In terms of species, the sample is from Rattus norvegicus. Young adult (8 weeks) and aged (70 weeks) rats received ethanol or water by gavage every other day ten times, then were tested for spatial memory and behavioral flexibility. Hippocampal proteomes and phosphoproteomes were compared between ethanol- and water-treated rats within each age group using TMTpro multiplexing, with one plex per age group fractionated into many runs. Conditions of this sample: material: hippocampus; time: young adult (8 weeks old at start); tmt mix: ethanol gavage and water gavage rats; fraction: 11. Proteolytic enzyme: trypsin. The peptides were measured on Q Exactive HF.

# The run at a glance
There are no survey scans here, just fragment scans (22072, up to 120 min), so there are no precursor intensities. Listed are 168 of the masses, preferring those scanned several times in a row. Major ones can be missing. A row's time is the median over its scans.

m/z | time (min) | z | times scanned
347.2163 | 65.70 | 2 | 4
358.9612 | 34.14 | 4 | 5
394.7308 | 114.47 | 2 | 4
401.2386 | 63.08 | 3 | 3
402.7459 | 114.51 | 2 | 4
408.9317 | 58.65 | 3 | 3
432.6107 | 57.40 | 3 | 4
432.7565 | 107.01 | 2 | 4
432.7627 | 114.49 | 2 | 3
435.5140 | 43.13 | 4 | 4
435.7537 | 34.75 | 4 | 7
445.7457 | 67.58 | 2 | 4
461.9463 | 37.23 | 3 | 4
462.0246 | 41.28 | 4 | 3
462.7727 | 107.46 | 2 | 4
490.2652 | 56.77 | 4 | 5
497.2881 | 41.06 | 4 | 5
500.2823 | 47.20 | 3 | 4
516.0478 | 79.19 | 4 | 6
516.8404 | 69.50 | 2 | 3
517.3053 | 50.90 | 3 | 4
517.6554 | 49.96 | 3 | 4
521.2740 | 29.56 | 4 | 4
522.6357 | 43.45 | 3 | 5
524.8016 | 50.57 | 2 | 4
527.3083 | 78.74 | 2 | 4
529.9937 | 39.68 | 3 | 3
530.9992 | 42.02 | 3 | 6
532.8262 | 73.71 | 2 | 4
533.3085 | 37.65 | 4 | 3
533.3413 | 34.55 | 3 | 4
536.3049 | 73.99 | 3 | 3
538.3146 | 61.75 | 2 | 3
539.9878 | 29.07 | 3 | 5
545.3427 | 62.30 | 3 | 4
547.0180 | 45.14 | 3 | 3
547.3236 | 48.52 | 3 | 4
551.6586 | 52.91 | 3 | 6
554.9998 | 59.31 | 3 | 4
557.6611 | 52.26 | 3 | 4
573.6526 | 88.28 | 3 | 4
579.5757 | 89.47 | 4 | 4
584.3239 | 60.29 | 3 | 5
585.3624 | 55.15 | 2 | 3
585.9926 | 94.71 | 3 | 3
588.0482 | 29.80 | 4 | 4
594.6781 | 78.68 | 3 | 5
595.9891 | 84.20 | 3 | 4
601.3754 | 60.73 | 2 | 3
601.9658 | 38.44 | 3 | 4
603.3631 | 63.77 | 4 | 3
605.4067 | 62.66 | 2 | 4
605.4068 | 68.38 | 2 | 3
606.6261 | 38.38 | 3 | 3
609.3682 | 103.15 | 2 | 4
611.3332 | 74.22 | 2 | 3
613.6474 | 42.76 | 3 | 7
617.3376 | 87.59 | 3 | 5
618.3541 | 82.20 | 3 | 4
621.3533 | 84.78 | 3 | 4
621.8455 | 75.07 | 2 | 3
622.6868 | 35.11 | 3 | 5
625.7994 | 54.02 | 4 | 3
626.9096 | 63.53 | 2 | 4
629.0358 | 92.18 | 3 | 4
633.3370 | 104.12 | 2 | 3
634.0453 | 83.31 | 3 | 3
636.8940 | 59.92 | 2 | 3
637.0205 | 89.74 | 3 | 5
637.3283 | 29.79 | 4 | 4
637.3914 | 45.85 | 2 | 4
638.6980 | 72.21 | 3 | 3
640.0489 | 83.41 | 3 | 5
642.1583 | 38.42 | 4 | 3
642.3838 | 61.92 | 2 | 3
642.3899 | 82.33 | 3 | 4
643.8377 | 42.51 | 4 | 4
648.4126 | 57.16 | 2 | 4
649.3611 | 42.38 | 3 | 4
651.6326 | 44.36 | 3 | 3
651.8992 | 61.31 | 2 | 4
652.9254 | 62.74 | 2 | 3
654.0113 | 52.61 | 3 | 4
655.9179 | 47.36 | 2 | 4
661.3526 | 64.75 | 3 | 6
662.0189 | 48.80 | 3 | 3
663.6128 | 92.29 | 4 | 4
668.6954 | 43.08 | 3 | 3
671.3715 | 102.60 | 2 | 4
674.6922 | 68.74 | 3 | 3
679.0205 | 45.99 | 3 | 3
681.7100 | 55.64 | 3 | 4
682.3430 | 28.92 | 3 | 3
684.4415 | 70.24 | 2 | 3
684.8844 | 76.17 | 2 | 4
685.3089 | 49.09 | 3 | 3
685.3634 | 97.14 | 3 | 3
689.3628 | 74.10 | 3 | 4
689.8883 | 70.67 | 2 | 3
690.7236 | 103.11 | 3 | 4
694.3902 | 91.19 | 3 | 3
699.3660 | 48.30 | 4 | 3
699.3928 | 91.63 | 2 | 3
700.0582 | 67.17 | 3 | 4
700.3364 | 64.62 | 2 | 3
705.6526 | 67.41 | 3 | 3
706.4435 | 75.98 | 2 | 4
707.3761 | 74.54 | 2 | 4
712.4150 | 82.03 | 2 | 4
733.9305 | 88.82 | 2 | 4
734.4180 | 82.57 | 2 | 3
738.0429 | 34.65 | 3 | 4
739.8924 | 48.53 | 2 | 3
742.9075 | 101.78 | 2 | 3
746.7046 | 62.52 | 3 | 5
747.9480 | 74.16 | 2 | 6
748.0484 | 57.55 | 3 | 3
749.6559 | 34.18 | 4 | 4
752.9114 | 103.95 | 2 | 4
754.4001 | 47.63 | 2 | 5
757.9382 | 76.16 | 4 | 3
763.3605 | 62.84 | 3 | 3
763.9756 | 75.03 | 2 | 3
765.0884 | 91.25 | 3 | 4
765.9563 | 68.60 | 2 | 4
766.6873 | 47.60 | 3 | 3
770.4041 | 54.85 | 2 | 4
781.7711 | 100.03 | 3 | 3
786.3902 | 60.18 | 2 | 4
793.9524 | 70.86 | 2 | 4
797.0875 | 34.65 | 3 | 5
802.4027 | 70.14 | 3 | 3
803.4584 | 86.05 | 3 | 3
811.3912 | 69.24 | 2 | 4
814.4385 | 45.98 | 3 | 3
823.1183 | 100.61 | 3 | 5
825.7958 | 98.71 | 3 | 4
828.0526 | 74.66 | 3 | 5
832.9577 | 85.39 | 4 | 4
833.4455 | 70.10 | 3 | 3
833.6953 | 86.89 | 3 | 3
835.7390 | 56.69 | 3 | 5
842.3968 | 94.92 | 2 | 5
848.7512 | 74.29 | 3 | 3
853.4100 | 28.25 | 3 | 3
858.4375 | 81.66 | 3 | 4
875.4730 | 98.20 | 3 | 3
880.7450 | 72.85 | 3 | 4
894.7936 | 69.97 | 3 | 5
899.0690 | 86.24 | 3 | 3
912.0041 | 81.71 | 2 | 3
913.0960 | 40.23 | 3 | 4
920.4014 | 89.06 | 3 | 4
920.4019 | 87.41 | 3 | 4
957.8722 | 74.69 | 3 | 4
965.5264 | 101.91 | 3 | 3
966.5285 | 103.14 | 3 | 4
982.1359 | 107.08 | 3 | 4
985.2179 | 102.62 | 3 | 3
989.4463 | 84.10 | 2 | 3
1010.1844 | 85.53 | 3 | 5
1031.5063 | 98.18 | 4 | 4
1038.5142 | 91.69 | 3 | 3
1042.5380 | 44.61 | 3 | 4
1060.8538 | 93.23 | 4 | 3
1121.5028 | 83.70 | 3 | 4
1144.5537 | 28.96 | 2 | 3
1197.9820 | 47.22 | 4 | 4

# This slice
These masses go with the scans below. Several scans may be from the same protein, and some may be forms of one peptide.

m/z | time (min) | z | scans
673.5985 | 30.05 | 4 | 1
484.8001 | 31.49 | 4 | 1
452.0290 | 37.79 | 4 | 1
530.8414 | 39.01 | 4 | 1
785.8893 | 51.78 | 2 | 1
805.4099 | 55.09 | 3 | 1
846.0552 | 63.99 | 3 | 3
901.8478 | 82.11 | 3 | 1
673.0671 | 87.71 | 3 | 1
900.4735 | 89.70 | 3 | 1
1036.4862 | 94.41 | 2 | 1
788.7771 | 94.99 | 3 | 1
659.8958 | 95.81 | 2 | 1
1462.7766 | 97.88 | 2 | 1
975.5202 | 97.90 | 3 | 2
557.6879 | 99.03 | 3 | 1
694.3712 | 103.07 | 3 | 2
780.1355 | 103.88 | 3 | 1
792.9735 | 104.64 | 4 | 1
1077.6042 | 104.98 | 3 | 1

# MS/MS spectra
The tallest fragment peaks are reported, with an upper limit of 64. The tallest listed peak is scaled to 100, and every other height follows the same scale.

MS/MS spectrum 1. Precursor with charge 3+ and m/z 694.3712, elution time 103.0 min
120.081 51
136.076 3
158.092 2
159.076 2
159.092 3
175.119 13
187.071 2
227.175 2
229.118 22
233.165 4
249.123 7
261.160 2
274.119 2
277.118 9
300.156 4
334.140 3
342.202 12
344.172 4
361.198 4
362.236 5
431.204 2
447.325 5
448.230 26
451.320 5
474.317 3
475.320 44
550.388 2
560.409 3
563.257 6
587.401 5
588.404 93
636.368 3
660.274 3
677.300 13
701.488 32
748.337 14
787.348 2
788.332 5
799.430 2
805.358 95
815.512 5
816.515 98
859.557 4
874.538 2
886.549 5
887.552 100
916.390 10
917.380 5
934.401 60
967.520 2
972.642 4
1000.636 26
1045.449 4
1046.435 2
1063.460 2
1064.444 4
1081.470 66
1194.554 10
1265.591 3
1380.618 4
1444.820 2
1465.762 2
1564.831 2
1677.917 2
Best hit: [TMTpro]-GILLDALFEGANDSWR 0.99
Assigned peaks: immonium F 120.081 | y1-NH3 158.092 | int. DA-CO 159.076 | immonium W 159.092 | y1 175.119 | int. DA 187.071 | int. IL 227.175 | int. LD 229.118 | int. LF-CO 233.165 | int. FE-CO 249.123 | int. LF 261.160 | int. SW 274.119 | int. FE 277.118 | int. LDA 300.156 | int. FEG 334.140 | int. LLD 342.202 | y2-NH3 344.172 | y2 361.198 | b1 362.236 | y3-NH3 431.204 | a2 447.325 | y3 448.230 | b2 475.320 | a3 560.409 | y4 563.257 | b3 588.404 | y5-NH3 660.274 | y5 677.300 | b4 701.488 | y6 748.337 | y7-H2O 787.348 | y7-NH3 788.332 | y7 805.358 | b5 816.515 | a6 859.557 | b6 887.552 | y8-H2O 916.390 | y8-NH3 917.380 | y8 934.401 | a7 972.642 | b7 1000.636 | y9-H2O 1063.460 | y9-NH3 1064.444 | y9 1081.470 | y10 1194.554 | y11 1265.591 | y12 1380.618

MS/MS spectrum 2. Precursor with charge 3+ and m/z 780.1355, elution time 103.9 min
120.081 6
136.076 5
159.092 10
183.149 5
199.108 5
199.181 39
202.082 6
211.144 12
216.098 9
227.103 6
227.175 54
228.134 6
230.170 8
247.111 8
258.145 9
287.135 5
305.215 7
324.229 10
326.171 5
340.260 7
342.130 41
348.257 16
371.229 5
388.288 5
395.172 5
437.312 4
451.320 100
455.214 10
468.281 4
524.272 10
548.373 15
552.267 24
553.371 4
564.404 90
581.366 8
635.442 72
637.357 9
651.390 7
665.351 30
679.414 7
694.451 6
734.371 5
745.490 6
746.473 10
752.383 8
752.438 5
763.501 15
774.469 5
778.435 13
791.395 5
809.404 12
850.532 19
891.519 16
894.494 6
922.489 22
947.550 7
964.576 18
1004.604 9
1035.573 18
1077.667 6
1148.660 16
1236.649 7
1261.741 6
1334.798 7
Best hit: LLLPEDPLISGLLNSQALK[TMTpro] 0.99
Assigned peaks: int. LP-CO 183.149 | int. PE-CO 199.108 | a2 199.181 | int. NS 202.082 | int. LP 211.144 | int. SQ 216.098 | int. PE 227.103 | b2 227.175 | int. LN 228.134 | int. ISG 258.145 | int. SQA 287.135 | whole tag 305.215 | int. LLP 324.229 | int. DPL 326.171 | b3 340.260 | int. PED 342.130 | int. LISG 371.229 | b4 437.312 | y1 451.320 | int. LPED 455.214 | int. PLISG 468.281 | int. PEDPL 552.267 | y2 564.404 | int. PLISGL 581.366 | y3 635.442 | int. PEDPLI 665.351 | y4-H2O 745.490 | y4-NH3 746.473 | y4 763.501 | b7 778.435 | y5 850.532 | b8 891.519 | y6-NH3 947.550 | y6 964.576 | b9 1004.604 | y7 1077.667 | b11 1148.660 | b12 1261.741 | y10 1334.798

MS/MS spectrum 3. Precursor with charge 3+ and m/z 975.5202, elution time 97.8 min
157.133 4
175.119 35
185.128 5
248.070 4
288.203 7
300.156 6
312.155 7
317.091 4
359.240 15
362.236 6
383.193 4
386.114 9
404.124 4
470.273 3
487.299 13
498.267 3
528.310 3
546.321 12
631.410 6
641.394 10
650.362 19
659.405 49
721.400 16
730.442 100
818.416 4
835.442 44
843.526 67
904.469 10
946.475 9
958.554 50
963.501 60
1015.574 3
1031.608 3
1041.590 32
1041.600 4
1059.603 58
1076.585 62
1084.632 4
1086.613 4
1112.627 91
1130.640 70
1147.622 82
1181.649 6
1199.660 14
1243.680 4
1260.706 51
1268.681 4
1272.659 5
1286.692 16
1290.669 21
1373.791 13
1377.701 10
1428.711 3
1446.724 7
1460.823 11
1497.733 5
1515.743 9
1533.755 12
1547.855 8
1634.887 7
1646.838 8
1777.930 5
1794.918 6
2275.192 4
Best hit: [TMTpro]-GPSIALDTAC[Carbamidomethyl]SSSLLALQNAYQAIR 0.99
Assigned peaks: int. IA-CO 157.133 | y1 175.119 | int. IA 185.128 | int. C[Carbamidomethyl]S 248.070 | y2 288.203 | int. ALD 300.156 | y3 359.240 | b1 362.236 | y4-NH3 470.273 | y4 487.299 | b3-H2O 528.310 | b3 546.321 | a4 631.410 | b4-H2O 641.394 | y5 650.362 | b4 659.405 | y6 721.400 | b5 730.442 | y7-NH3 818.416 | y7 835.442 | b6 843.526 | y8-NH3 946.475 | b7 958.554 | y8 963.501 | a8 1031.608 | b8-H2O 1041.590 | b8 1059.603 | y9 1076.585 | b9-H2O 1112.627 | b9 1130.640 | y10 1147.622 | y11-NH3 1243.680 | y11 1260.706 | b10-H2O 1272.659 | b10 1290.669 | y12 1373.791 | b11 1377.701 | b12-H2O 1446.724 | y13 1460.823 | b13-H2O 1533.755 | y14 1547.855 | y15 1634.887 | b14-H2O 1646.838 | b15 1777.930 | y16 1794.918 | b20 2275.192

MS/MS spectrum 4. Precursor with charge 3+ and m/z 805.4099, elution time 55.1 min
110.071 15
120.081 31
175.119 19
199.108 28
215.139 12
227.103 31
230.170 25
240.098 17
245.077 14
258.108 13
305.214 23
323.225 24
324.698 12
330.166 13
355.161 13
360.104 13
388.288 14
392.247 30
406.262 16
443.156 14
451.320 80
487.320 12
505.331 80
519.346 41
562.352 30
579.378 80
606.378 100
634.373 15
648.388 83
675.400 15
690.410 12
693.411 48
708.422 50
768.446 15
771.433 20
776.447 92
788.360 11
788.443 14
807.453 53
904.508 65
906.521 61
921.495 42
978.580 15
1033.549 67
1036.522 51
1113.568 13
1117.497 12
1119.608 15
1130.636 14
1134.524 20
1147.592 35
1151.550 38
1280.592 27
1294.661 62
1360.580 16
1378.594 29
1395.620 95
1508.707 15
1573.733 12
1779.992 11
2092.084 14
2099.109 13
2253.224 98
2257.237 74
Best hit: [TMTpro]-SITSNNDDEDLTPEQK[TMTpro] 0.99
Assigned peaks: int. TP 199.108 | int. IT 215.139 | int. PE 227.103 | int. EQ-H2O 240.098 | int. DE 245.077 | int. EQ 258.108 | whole tag 305.214 | int. DLT 330.166 | int. PEQ 355.161 | int. DDE 360.104 | b1 392.247 | y1 451.320 | b2-H2O 487.320 | b2 505.331 | y2-NH3 562.352 | y2 579.378 | b3 606.378 | b4-H2O 675.400 | y3-H2O 690.410 | b4 693.411 | y3 708.422 | y4-NH3 788.443 | b5 807.453 | y5 906.521 | b6 921.495 | b7 1036.522 | b8-NH3 1134.524 | b8 1151.550 | b9 1280.592 | b10-NH3 1378.594 | b10 1395.620 | b11 1508.707

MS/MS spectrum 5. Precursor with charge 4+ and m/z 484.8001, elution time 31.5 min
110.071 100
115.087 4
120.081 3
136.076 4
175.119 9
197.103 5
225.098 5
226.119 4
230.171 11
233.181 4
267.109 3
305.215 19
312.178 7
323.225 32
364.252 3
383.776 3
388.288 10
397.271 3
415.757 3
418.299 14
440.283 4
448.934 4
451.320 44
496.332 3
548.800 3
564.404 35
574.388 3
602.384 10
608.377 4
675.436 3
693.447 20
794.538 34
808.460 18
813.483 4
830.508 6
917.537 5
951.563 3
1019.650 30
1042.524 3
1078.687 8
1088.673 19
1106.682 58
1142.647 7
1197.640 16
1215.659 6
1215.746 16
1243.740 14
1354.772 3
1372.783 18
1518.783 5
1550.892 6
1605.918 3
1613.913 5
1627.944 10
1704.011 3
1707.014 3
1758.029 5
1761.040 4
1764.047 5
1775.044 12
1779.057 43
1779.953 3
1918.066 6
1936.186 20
Best hit: [TMTpro]-GK[TMTpro]PQSHELK[TMTpro] 0.99
Assigned peaks: immonium H 110.071 | int. SH-CO 197.103 | int. SH 225.098 | int. PQ 226.119 | int. HE 267.109 | whole tag 305.215 | y4++ 415.757 | y1 451.320 | y2 564.404 | y3-H2O 675.436 | y3 693.447 | b2 794.538 | y4-NH3 813.483 | y4 830.508 | y5 917.537 | b4 1019.650 | a5 1078.687 | b5-H2O 1088.673 | b5 1106.682 | y7 1142.647 | a6 1215.746 | b6 1243.740 | b7-H2O 1354.772 | b7 1372.783 | precursor 1936.186

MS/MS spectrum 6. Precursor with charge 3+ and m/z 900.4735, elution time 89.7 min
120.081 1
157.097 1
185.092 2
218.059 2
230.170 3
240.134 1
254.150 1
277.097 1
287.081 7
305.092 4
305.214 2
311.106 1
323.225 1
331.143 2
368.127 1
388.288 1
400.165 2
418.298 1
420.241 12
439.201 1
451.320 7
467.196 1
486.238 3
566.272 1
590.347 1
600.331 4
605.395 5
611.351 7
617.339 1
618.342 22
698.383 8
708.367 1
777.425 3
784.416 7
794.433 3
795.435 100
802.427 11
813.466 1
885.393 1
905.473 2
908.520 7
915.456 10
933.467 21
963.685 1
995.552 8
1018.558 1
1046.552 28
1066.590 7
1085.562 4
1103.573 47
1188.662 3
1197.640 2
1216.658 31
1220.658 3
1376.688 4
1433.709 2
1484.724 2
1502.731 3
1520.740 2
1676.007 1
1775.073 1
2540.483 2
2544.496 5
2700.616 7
Best hit: [TMTpro]-DPTPSMLGLC[Carbamidomethyl]GSLASIPSC[Carbamidomethyl]K[TMTpro] 0.99
Assigned peaks: int. PS-CO 157.097 | int. PS 185.092 | int. C[Carbamidomethyl]G 218.059 | int. C[Carbamidomethyl]GS-H2O 287.081 | int. C[Carbamidomethyl]GS 305.092 | whole tag 305.214 | int. GLC[Carbamidomethyl] 331.143 | b1 420.241 | y1 451.320 | int. PSMLG 486.238 | b3-H2O 600.331 | y2 611.351 | b3 618.342 | y3 698.383 | y4-H2O 777.425 | b5-H2O 784.416 | y4 795.435 | b5 802.427 | a6 905.473 | y5 908.520 | b6-H2O 915.456 | b6 933.467 | y6 995.552 | a7 1018.558 | b7 1046.552 | y7 1066.590 | b8-H2O 1085.562 | b8 1103.573 | a9 1188.662 | b9 1216.658 | b10 1376.688 | b11 1433.709 | b12-H2O 1502.731 | b12 1520.740

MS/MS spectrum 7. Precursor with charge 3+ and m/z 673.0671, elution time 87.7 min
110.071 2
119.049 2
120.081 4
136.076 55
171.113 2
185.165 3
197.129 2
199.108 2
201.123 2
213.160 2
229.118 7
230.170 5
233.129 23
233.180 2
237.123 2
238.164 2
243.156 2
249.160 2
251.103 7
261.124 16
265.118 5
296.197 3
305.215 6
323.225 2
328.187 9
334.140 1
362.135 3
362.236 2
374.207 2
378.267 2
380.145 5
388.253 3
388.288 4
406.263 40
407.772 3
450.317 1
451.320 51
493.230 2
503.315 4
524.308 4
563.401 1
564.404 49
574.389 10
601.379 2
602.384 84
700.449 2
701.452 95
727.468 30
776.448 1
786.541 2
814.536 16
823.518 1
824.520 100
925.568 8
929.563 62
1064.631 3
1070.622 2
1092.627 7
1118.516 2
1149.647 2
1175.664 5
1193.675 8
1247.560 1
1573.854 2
Best hit: [TMTpro]-TPVVIDYTPYLK[TMTpro] 0.99
Assigned peaks: immonium Y 136.076 | int. TP-CO 171.113 | int. VI-CO 185.165 | int. PV 197.129 | int. TP 199.108 | int. ID-CO 201.123 | int. VI 213.160 | int. ID 229.118 | int. PY-CO 233.129 | int. YT-CO 237.123 | int. PY 261.124 | int. YT 265.118 | int. PVV 296.197 | whole tag 305.215 | int. VID 328.187 | int. DYT-H2O 362.135 | int. PYL 374.207 | a1 378.267 | int. DYT 380.145 | b1 406.263 | y1 451.320 | int. IDYT 493.230 | b2 503.315 | int. PVVID 524.308 | y2 564.404 | a3 574.389 | b3 602.384 | b4 701.452 | y3 727.468 | a5 786.541 | b5 814.536 | y4 824.520 | y5 925.568 | b6 929.563 | a7 1064.631 | y6-H2O 1070.622 | b7 1092.627 | b8-H2O 1175.664 | b8 1193.675

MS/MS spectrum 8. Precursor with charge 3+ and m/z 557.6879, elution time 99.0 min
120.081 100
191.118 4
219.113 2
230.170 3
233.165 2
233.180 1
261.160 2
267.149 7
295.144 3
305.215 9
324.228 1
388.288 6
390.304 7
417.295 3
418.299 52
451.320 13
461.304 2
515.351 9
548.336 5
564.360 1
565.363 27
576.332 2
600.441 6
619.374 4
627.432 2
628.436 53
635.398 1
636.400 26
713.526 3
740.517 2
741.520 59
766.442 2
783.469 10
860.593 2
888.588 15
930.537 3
Best hit: [TMTpro]-IPILFFANK[TMTpro] 0.99
Assigned peaks: immonium F 120.081 | int. FA-CO 191.118 | int. FA 219.113 | int. LF-CO 233.165 | int. LF 261.160 | int. FF-CO 267.149 | int. FF 295.144 | whole tag 305.215 | int. PIL 324.228 | a1 390.304 | b1 418.299 | y1 451.320 | b2 515.351 | y2-NH3 548.336 | y2 565.363 | a3 600.441 | y3-NH3 619.374 | b3 628.436 | y3 636.400 | a4 713.526 | b4 741.520 | y4-NH3 766.442 | y4 783.469 | a5 860.593 | b5 888.588 | y5 930.537

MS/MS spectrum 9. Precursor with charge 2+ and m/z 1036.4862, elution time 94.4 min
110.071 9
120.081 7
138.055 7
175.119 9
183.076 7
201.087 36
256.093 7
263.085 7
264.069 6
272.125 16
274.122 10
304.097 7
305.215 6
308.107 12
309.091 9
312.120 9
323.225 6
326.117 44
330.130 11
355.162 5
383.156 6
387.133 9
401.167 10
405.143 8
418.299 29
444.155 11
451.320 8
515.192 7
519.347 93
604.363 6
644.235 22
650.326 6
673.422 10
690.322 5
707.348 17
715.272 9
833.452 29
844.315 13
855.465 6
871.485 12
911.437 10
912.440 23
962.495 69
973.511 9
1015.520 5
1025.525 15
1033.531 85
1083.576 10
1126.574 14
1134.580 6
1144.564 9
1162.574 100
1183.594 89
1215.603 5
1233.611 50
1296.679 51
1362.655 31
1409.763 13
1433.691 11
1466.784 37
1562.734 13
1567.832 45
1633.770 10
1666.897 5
Best hit: [TMTpro]-LTPGC[Carbamidomethyl]EAEAEAEAIC[Carbamidomethyl]F 0.99
Assigned peaks: immonium F 120.081 | int. EA-H2O 183.076 | int. EA 201.087 | int. AEA 272.125 | int. IC[Carbamidomethyl] 274.122 | whole tag 305.215 | y2-H2O 308.107 | int. EAE-H2O 312.120 | y2 326.117 | int. EAE 330.130 | int. EAEA 401.167 | b1 418.299 | int. PGC[Carbamidomethyl]E 444.155 | int. PGC[Carbamidomethyl]EA 515.192 | b2 519.347 | int. PGC[Carbamidomethyl]EAE 644.235 | b4 673.422 | b5 833.452 | b6 962.495 | b7-H2O 1015.520 | b7 1033.531 | a8 1134.580 | b8-H2O 1144.564 | b8 1162.574 | b9-H2O 1215.603 | b9 1233.611 | b10 1362.655 | b11 1433.691 | b12 1562.734 | b13 1633.770

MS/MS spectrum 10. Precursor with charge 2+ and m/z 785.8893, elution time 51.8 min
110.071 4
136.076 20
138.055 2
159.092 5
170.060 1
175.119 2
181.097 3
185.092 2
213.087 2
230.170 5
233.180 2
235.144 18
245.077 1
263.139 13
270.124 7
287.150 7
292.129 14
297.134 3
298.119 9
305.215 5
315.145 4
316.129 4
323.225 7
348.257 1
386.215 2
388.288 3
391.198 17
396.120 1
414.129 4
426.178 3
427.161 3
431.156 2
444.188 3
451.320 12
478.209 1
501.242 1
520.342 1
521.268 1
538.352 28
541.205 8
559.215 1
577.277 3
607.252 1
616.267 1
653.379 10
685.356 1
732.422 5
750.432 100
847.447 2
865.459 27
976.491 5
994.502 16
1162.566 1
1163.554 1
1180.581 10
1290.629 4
Best hit: VYQWEDPDSK[TMTpro] 0.99
Assigned peaks: immonium Y 136.076 | immonium W 159.092 | int. DP-CO 185.092 | int. DP 213.087 | a2 235.144 | int. ED 245.077 | b2 263.139 | int. QW-CO 287.150 | int. YQ 292.129 | int. WE-H2O 298.119 | whole tag 305.215 | int. QW 315.145 | int. WE 316.129 | b3 391.198 | int. QWE-H2O 426.178 | int. WED 431.156 | int. QWE 444.188 | y1 451.320 | int. YQW 478.209 | y2-H2O 520.342 | y2 538.352 | int. QWED 559.215 | b4 577.277 | int. YQWE 607.252 | y3 653.379 | y4-H2O 732.422 | y4 750.432 | y5-H2O 847.447 | y5 865.459 | y6-H2O 976.491 | y6 994.502 | y7-H2O 1162.566 | y7-NH3 1163.554 | y7 1180.581 | y8-H2O 1290.629

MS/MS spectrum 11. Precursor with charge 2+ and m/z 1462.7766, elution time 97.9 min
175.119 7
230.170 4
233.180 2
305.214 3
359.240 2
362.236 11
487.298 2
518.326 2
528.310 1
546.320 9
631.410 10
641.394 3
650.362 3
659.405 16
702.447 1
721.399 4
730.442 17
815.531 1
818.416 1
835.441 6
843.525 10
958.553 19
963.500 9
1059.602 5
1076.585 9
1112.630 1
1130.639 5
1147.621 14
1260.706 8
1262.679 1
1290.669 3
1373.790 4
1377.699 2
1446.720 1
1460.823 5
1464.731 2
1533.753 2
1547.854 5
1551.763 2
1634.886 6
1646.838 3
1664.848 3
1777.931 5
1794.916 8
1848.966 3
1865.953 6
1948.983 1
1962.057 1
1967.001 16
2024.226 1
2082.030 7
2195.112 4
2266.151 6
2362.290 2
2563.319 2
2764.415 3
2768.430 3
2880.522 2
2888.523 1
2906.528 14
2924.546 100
The same neutral mass as scan 3, at another charge and at about the same time. The peaks in common include scan 3's y9, y10, y11, y12, y13, y14, y15 and y16.
Best hit: [TMTpro]-GPSIALDTAC[Carbamidomethyl]SSSLLALQNAYQAIR 0.99
Assigned peaks: y1 175.119 | whole tag 305.214 | y3 359.240 | b1 362.236 | y4 487.298 | a3 518.326 | b3-H2O 528.310 | b3 546.320 | a4 631.410 | b4-H2O 641.394 | y5 650.362 | b4 659.405 | a5 702.447 | y6 721.399 | b5 730.442 | a6 815.531 | y7-NH3 818.416 | y7 835.441 | b6 843.525 | b7 958.553 | y8 963.500 | b8 1059.602 | y9 1076.585 | b9-H2O 1112.630 | b9 1130.639 | y10 1147.621 | y11 1260.706 | a10 1262.679 | b10 1290.669 | y12 1373.790 | b11 1377.699 | b12-H2O 1446.720 | y13 1460.823 | b12 1464.731 | b13-H2O 1533.753 | y14 1547.854 | b13 1551.763 | y15 1634.886 | b14-H2O 1646.838 | b14 1664.848 | b15 1777.931 | y16 1794.916 | b16 1848.966 | y17 1865.953 | y18-H2O 1948.983 | b17 1962.057 | y18 1967.001 | y19 2082.030 | y20 2195.112 | y21 2266.151 | y24 2563.319 | precursor 2924.546

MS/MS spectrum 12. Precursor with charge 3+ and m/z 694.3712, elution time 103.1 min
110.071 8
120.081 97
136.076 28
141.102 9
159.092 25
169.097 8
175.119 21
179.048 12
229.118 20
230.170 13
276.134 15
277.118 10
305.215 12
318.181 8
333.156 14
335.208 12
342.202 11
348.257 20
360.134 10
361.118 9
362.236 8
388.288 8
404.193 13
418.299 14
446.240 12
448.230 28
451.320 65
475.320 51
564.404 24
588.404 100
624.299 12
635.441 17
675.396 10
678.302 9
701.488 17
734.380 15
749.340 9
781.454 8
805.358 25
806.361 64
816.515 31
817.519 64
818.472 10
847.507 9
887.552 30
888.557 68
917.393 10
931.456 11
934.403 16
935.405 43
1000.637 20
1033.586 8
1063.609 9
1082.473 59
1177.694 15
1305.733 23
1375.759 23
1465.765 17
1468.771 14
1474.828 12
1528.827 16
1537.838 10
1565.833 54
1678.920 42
The same precursor as scan 1 and at about the same time. Recurring here: scan 1's b4, b5, b6, b7, y1, y3, y7 and y8.
Best hit: [TMTpro]-GILLDALFEGANDSWR 0.99
Assigned peaks: immonium F 120.081 | immonium W 159.092 | y1 175.119 | whole tag 305.215 | int. LLD 342.202 | b1 362.236 | y3 448.230 | b2 475.320 | b3 588.404 | y11-H2O++ 624.299 | b4 701.488 | y7 805.358 | b5 816.515 | b6 887.552 | y8 934.403 | b7 1000.637

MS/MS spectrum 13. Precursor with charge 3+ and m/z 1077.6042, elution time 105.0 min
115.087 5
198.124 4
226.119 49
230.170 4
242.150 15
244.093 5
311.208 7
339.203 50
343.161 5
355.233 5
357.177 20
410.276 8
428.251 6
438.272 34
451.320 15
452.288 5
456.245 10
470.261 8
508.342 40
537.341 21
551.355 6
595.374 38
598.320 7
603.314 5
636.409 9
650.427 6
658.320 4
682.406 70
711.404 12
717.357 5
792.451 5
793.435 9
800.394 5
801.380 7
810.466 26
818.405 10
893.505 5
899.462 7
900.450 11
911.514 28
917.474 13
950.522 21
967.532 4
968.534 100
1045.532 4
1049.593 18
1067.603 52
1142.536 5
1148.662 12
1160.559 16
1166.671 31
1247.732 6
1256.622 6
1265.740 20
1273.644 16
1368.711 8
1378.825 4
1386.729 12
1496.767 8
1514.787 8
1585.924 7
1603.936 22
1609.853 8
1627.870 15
Best hit: LQDVFNTVGADIIQLPQIVVVGTQSSGK[TMTpro] 0.99
Assigned peaks: int. PQ-CO 198.124 | int. PQ 226.119 | b2 242.150 | int. QD 244.093 | int. QLP 339.203 | int. QDV 343.161 | int. IIQ 355.233 | b3 357.177 | a4 428.251 | int. PQIV 438.272 | y1 451.320 | int. IQLP 452.288 | b4 456.245 | int. DIIQ 470.261 | y2 508.342 | int. PQIVV 537.341 | y3 595.374 | b5 603.314 | int. PQIVVV 636.409 | y4 682.406 | b6 717.357 | y5-H2O 792.451 | y5-NH3 793.435 | b7-H2O 800.394 | b7-NH3 801.380 | y5 810.466 | b7 818.405 | y6-H2O 893.505 | b8-H2O 899.462 | b8-NH3 900.450 | y6 911.514 | b8 917.474 | y7-H2O 950.522 | y7 968.534 | b10 1045.532 | y8-H2O 1049.593 | y8 1067.603 | y9-H2O 1148.662 | b11 1160.559 | y9 1166.671 | y10-H2O 1247.732 | b12-NH3 1256.622 | y10 1265.740 | b12 1273.644 | b13-H2O 1368.711 | y11 1378.825 | b13 1386.729 | b14-H2O 1496.767 | b14 1514.787 | y13-H2O 1585.924 | y13 1603.936 | b15-H2O 1609.853 | b15 1627.870

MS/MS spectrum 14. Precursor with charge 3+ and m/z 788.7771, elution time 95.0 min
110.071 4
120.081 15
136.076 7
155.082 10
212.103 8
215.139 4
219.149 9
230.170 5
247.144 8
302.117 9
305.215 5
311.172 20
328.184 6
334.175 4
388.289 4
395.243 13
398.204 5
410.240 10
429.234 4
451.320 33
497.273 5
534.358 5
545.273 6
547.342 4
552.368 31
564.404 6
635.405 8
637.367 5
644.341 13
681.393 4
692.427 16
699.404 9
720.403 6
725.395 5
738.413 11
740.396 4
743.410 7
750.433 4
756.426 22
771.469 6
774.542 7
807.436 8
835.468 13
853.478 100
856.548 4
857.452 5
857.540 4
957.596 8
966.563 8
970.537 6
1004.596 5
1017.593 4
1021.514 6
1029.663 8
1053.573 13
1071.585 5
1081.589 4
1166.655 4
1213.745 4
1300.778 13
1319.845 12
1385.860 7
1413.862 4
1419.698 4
Best hit: VFSPNVVNLTLVDLPGM[Oxidation]TK[TMTpro] 0.99
Assigned peaks: immonium F 120.081 | int. PG 155.082 | int. PN 212.103 | int. LT 215.139 | a2 219.149 | b2 247.144 | int. PGM[Oxidation] 302.117 | whole tag 305.215 | int. PNV 311.172 | b3 334.175 | int. SPNV 398.204 | int. PNVV 410.240 | int. TLVD 429.234 | y1 451.320 | y2-H2O 534.358 | b5 545.273 | y2 552.368 | y3-CH4SO 635.405 | int. PNVVNL 637.367 | b6 644.341 | y3-H2O 681.393 | y4-CH4SO 692.427 | y3 699.404 | b7-H2O 725.395 | y4-H2O 738.413 | b7 743.410 | y4 756.426 | y5-H2O 835.468 | y5 853.478 | b8 857.452 | y6 966.563 | b9 970.537 | y7-CH4SO 1017.593 | b10-H2O 1053.573 | b10 1071.585 | y7 1081.589 | b11-H2O 1166.655

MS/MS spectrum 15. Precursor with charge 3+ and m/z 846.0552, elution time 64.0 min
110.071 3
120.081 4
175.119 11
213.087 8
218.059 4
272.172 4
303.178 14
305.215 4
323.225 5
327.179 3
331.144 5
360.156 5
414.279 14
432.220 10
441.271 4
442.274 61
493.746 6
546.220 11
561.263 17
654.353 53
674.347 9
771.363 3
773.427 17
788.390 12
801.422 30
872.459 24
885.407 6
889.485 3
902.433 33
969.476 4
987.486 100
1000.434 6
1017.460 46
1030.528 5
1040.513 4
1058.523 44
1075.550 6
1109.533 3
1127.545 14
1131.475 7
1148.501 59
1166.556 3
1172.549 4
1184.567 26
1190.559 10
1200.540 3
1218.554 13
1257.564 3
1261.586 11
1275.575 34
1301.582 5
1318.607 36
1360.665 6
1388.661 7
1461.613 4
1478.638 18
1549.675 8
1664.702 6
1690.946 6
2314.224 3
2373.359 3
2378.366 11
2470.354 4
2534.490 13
Best hit: [TMTpro]-HPDFADAC[Carbamidomethyl]GLMN[Deamidated]NNIEEQR 0.98
Assigned peaks: immonium H 110.071 | immonium F 120.081 | y1 175.119 | int. PD 213.087 | int. C[Carbamidomethyl]G 218.059 | y2 303.178 | whole tag 305.215 | int. C[Carbamidomethyl]GL 331.144 | int. PDF 360.156 | a1 414.279 | y3 432.220 | b1 442.274 | int. PDFAD 546.220 | y4 561.263 | b3 654.353 | y5 674.347 | y6-NH3 771.363 | a4 773.427 | y6 788.390 | b4 801.422 | b5 872.459 | y7-NH3 885.407 | y7 902.433 | b6-H2O 969.476 | b6 987.486 | y8-NH3 1000.434 | y8 1017.460 | a7 1030.528 | b7-H2O 1040.513 | b7 1058.523 | y9-NH3 1131.475 | y9 1148.501 | a8 1190.559 | b8-H2O 1200.540 | b8 1218.554 | b9-H2O 1257.564 | y10 1261.586 | b9 1275.575 | y11-NH3 1301.582 | y11 1318.607 | a10 1360.665 | b10 1388.661 | y12-NH3 1461.613 | y12 1478.638 | y13 1549.675 | y14 1664.702

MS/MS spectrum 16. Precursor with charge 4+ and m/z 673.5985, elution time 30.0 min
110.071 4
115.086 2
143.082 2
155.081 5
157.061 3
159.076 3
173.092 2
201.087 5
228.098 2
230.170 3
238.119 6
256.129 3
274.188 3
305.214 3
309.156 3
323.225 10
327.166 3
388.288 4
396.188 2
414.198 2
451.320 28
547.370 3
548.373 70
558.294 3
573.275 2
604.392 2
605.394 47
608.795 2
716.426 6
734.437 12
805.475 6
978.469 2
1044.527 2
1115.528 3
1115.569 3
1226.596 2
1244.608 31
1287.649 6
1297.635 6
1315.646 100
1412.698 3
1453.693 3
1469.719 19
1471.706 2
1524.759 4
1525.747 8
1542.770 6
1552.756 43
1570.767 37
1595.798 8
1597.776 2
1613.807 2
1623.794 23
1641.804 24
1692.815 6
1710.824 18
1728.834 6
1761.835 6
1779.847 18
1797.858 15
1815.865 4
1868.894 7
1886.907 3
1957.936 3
Best hit: [TMTpro]-VTHGSEEAEAPGTASSAAEGPK[TMTpro] 0.99
Assigned peaks: immonium H 110.071 | int. AA-CO 115.086 | int. AA 143.082 | int. PG 155.081 | int. GT 159.076 | int. TA 173.092 | int. EA 201.087 | int. PGT-H2O 238.119 | int. PGT 256.129 | whole tag 305.214 | int. APGT 327.166 | int. PGTAS 414.198 | y1 451.320 | y2 548.373 | y3 605.394 | y4-H2O 716.426 | y4 734.437 | y5 805.475 | b7 1044.527 | b8 1115.569 | b9-H2O 1226.596 | b9 1244.608 | a10 1287.649 | b10-H2O 1297.635 | b10 1315.646 | b11 1412.698 | b12 1469.719 | a13 1542.770 | b13-H2O 1552.756 | b13 1570.767 | a14 1613.807 | b14-H2O 1623.794 | b14 1641.804 | b15-H2O 1710.824 | b15 1728.834 | b16-H2O 1797.858 | b16 1815.865 | b17-H2O 1868.894 | b17 1886.907 | b18 1957.936

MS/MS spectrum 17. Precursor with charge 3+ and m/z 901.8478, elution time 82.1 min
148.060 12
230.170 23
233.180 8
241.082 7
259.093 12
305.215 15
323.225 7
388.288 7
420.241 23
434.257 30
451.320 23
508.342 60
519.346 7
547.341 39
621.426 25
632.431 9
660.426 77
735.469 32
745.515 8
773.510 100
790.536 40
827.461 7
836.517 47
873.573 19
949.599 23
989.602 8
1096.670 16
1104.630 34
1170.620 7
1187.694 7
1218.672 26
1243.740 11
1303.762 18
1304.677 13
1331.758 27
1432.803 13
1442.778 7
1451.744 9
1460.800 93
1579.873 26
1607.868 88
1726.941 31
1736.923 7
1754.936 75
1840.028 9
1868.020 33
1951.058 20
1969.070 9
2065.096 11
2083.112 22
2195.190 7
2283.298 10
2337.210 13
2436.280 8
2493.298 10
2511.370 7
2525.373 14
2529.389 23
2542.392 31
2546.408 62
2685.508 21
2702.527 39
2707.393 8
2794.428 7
Best hit: [TMTpro]-DHK[TMTpro]DNLEFFLTNLGK[TMTpro] 0.99
Assigned peaks: whole tag 305.215 | b1 420.241 | y1 451.320 | y2 508.342 | y3 621.426 | y4 735.469 | y5 836.517 | y6 949.599 | b3 989.602 | y7 1096.670 | b4 1104.630 | b5 1218.672 | y8 1243.740 | a6 1303.762 | b6 1331.758 | a7 1432.803 | b7-H2O 1442.778 | b7 1460.800 | a8 1579.873 | b8 1607.868 | a9 1726.941 | b9-H2O 1736.923 | b9 1754.936 | a10 1840.028 | b10 1868.020 | b11-H2O 1951.058 | b11 1969.070 | b12-H2O 2065.096 | b12 2083.112

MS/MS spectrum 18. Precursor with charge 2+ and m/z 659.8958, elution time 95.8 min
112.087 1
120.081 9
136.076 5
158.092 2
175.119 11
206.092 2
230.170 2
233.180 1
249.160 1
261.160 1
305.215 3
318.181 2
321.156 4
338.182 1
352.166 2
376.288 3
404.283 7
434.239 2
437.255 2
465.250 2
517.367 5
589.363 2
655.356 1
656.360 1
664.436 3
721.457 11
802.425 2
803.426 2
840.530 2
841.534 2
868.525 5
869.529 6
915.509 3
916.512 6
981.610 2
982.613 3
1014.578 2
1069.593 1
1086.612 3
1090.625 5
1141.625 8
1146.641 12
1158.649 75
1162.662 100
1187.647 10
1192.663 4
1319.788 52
Best hit: [TMTpro]-VLFGFLYR 0.99
Assigned peaks: immonium R-NH3 112.087 | immonium F 120.081 | immonium Y 136.076 | y1-NH3 158.092 | y1 175.119 | whole tag 305.215 | y2-NH3 321.156 | y2 338.182 | a1 376.288 | b1 404.283 | y3-NH3 434.239 | b2 517.367 | y5 655.356 | b3 664.436 | b4 721.457 | y6 802.425 | a5 840.530 | b5 868.525 | y7 915.509 | b6 981.610

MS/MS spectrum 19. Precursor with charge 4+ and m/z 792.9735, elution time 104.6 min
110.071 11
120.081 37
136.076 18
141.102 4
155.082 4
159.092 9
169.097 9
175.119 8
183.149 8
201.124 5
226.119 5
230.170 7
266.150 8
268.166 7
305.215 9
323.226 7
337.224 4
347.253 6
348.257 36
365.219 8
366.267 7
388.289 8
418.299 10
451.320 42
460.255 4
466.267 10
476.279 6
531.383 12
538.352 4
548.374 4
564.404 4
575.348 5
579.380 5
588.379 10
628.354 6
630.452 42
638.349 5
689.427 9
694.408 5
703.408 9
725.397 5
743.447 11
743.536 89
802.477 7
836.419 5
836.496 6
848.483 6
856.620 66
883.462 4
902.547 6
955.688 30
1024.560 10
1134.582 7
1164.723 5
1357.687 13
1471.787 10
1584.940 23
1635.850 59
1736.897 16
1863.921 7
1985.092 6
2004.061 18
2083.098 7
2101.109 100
Best hit: [TMTpro]-LLVILVIPPAVTPGTDQLGMFTHK[TMTpro] 0.99
Assigned peaks: immonium H 110.071 | immonium F 120.081 | int. PA-CO 141.102 | int. PG 155.082 | int. PA 169.097 | int. VT 201.124 | int. PPA 266.150 | int. PAV 268.166 | whole tag 305.215 | int. PPAV 365.219 | b1 418.299 | y1 451.320 | int. PPAVT 466.267 | b2 531.383 | y2 588.379 | b3 630.452 | y3 689.427 | b4 743.536 | y4 836.496 | b5 856.620 | b6 955.688 | y6 1024.560 | precursor++ 1584.940 | y12 1635.850 | y13 1736.897 | y16 2004.061 | y17-H2O 2083.098 | y17 2101.109

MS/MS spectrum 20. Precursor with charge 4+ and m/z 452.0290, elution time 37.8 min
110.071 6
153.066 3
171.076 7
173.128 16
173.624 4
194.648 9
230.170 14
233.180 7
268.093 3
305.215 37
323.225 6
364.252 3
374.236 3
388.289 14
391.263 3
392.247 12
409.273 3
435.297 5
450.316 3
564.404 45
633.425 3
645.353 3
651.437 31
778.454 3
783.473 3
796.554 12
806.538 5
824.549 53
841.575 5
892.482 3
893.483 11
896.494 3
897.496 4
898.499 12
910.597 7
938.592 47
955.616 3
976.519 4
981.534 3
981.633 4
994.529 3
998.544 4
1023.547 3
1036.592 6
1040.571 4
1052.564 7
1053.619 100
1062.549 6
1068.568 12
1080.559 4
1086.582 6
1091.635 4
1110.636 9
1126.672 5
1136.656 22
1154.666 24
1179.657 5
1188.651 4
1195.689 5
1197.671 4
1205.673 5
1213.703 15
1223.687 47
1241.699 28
Best hit: [TMTpro]-SK[TMTpro]NDTSLK[TMTpro] 0.99
Assigned peaks: whole tag 305.215 | a1 364.252 | b1 392.247 | y2 564.404 | y3-H2O 633.425 | y3 651.437 | a2 796.554 | b2-H2O 806.538 | b2 824.549 | a3 910.597 | b3 938.592 | b4-NH3 1036.592 | b4 1053.619 | a5 1126.672 | b5-H2O 1136.656 | b5 1154.666 | a6 1213.703 | b6-H2O 1223.687 | b6 1241.699

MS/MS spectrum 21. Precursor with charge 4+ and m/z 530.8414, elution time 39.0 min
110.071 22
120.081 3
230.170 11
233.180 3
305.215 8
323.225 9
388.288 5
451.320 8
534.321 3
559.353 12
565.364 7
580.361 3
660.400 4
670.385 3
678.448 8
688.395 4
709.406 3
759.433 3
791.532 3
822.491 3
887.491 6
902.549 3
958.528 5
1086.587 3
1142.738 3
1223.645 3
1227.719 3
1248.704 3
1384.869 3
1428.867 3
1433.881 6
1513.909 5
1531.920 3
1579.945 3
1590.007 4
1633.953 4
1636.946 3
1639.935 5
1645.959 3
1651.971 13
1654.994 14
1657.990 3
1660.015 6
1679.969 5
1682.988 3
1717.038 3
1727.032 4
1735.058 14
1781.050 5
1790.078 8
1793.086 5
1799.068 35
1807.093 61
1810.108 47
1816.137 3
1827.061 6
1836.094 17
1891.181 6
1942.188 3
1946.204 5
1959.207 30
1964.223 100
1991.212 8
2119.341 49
Best hit: [TMTpro]-K[TMTpro]K[TMTpro]ELEEK[TMTpro] 0.90
Assigned peaks: whole tag 305.215 | y1 451.320 | y2 580.361 | y3 709.406 | y4 822.491

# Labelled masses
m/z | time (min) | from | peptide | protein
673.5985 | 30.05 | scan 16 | [TMTpro]-VTHGSEEAEAPGTASSAAEGPK[TMTpro] | Nudcd3
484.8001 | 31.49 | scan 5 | [TMTpro]-GK[TMTpro]PQSHELK[TMTpro] | Nudcd3
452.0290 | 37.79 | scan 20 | [TMTpro]-SK[TMTpro]NDTSLK[TMTpro] | Fasn
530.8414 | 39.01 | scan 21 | [TMTpro]-K[TMTpro]K[TMTpro]ELEEK[TMTpro] | Nudcd3
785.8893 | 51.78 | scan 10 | VYQWEDPDSK[TMTpro] | Fasn
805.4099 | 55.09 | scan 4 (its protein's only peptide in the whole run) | [TMTpro]-SITSNNDDEDLTPEQK[TMTpro] | Tcf4 (or a close relative) (rests on one peptide)
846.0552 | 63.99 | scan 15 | [TMTpro]-HPDFADAC[Carbamidomethyl]GLMN[Deamidated]NNIEEQR | Dnm1l
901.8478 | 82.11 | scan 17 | [TMTpro]-DHK[TMTpro]DNLEFFLTNLGK[TMTpro] | Fasn
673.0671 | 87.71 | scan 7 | [TMTpro]-TPVVIDYTPYLK[TMTpro] | Rundc3a
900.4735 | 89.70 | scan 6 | [TMTpro]-DPTPSMLGLC[Carbamidomethyl]GSLASIPSC[Carbamidomethyl]K[TMTpro] | Rundc3a
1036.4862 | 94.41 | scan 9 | [TMTpro]-LTPGC[Carbamidomethyl]EAEAEAEAIC[Carbamidomethyl]F | Fasn
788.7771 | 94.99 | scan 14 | VFSPNVVNLTLVDLPGM[Oxidation]TK[TMTpro] | Dnm1l
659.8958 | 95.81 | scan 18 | [TMTpro]-VLFGFLYR | Nudcd3
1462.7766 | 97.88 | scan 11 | [TMTpro]-GPSIALDTAC[Carbamidomethyl]SSSLLALQNAYQAIR | Fasn
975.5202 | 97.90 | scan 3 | [TMTpro]-GPSIALDTAC[Carbamidomethyl]SSSLLALQNAYQAIR | Fasn
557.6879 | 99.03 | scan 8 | [TMTpro]-IPILFFANK[TMTpro] | Arl6
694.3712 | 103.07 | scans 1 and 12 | [TMTpro]-GILLDALFEGANDSWR | Fasn
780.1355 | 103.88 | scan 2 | LLLPEDPLISGLLNSQALK[TMTpro] | Fasn
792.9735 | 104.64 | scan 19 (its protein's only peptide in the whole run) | [TMTpro]-LLVILVIPPAVTPGTDQLGMFTHK[TMTpro] | Chid1 (rests on one peptide)
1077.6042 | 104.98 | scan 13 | LQDVFNTVGADIIQLPQIVVVGTQSSGK[TMTpro] | Dnm1l

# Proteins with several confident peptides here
- Scans 1, 2, 3, 9, 10, 11, 12, 17 and 20: 7 peptides of Fatty acid synthase (Fasn, P12785). These scans cover residues 152-176, 788-802, 958-967, 1202-1220, 1787-1802, 2200-2207 and 2349-2364 of its 2505 residues.
- Scans 5, 16, 18 and 21: 4 peptides of NudC domain containing 3 (Nudcd3, A0A8I6A4I4). These scans cover residues 29-36, 81-87, 144-165 and 320-328 of its 363 residues.
- Scans 6 and 7: 2 peptides of RUN domain-containing protein 3A (Rundc3a, A6HJI8). These scans cover residues 195-206 and 402-421 of its 446 residues.
- Scans 13, 14 and 15: 3 peptides of Dynamin-1-like protein (Dnm1l, O35303). These scans cover residues 11-38, 147-165 and 511-529 of its 755 residues.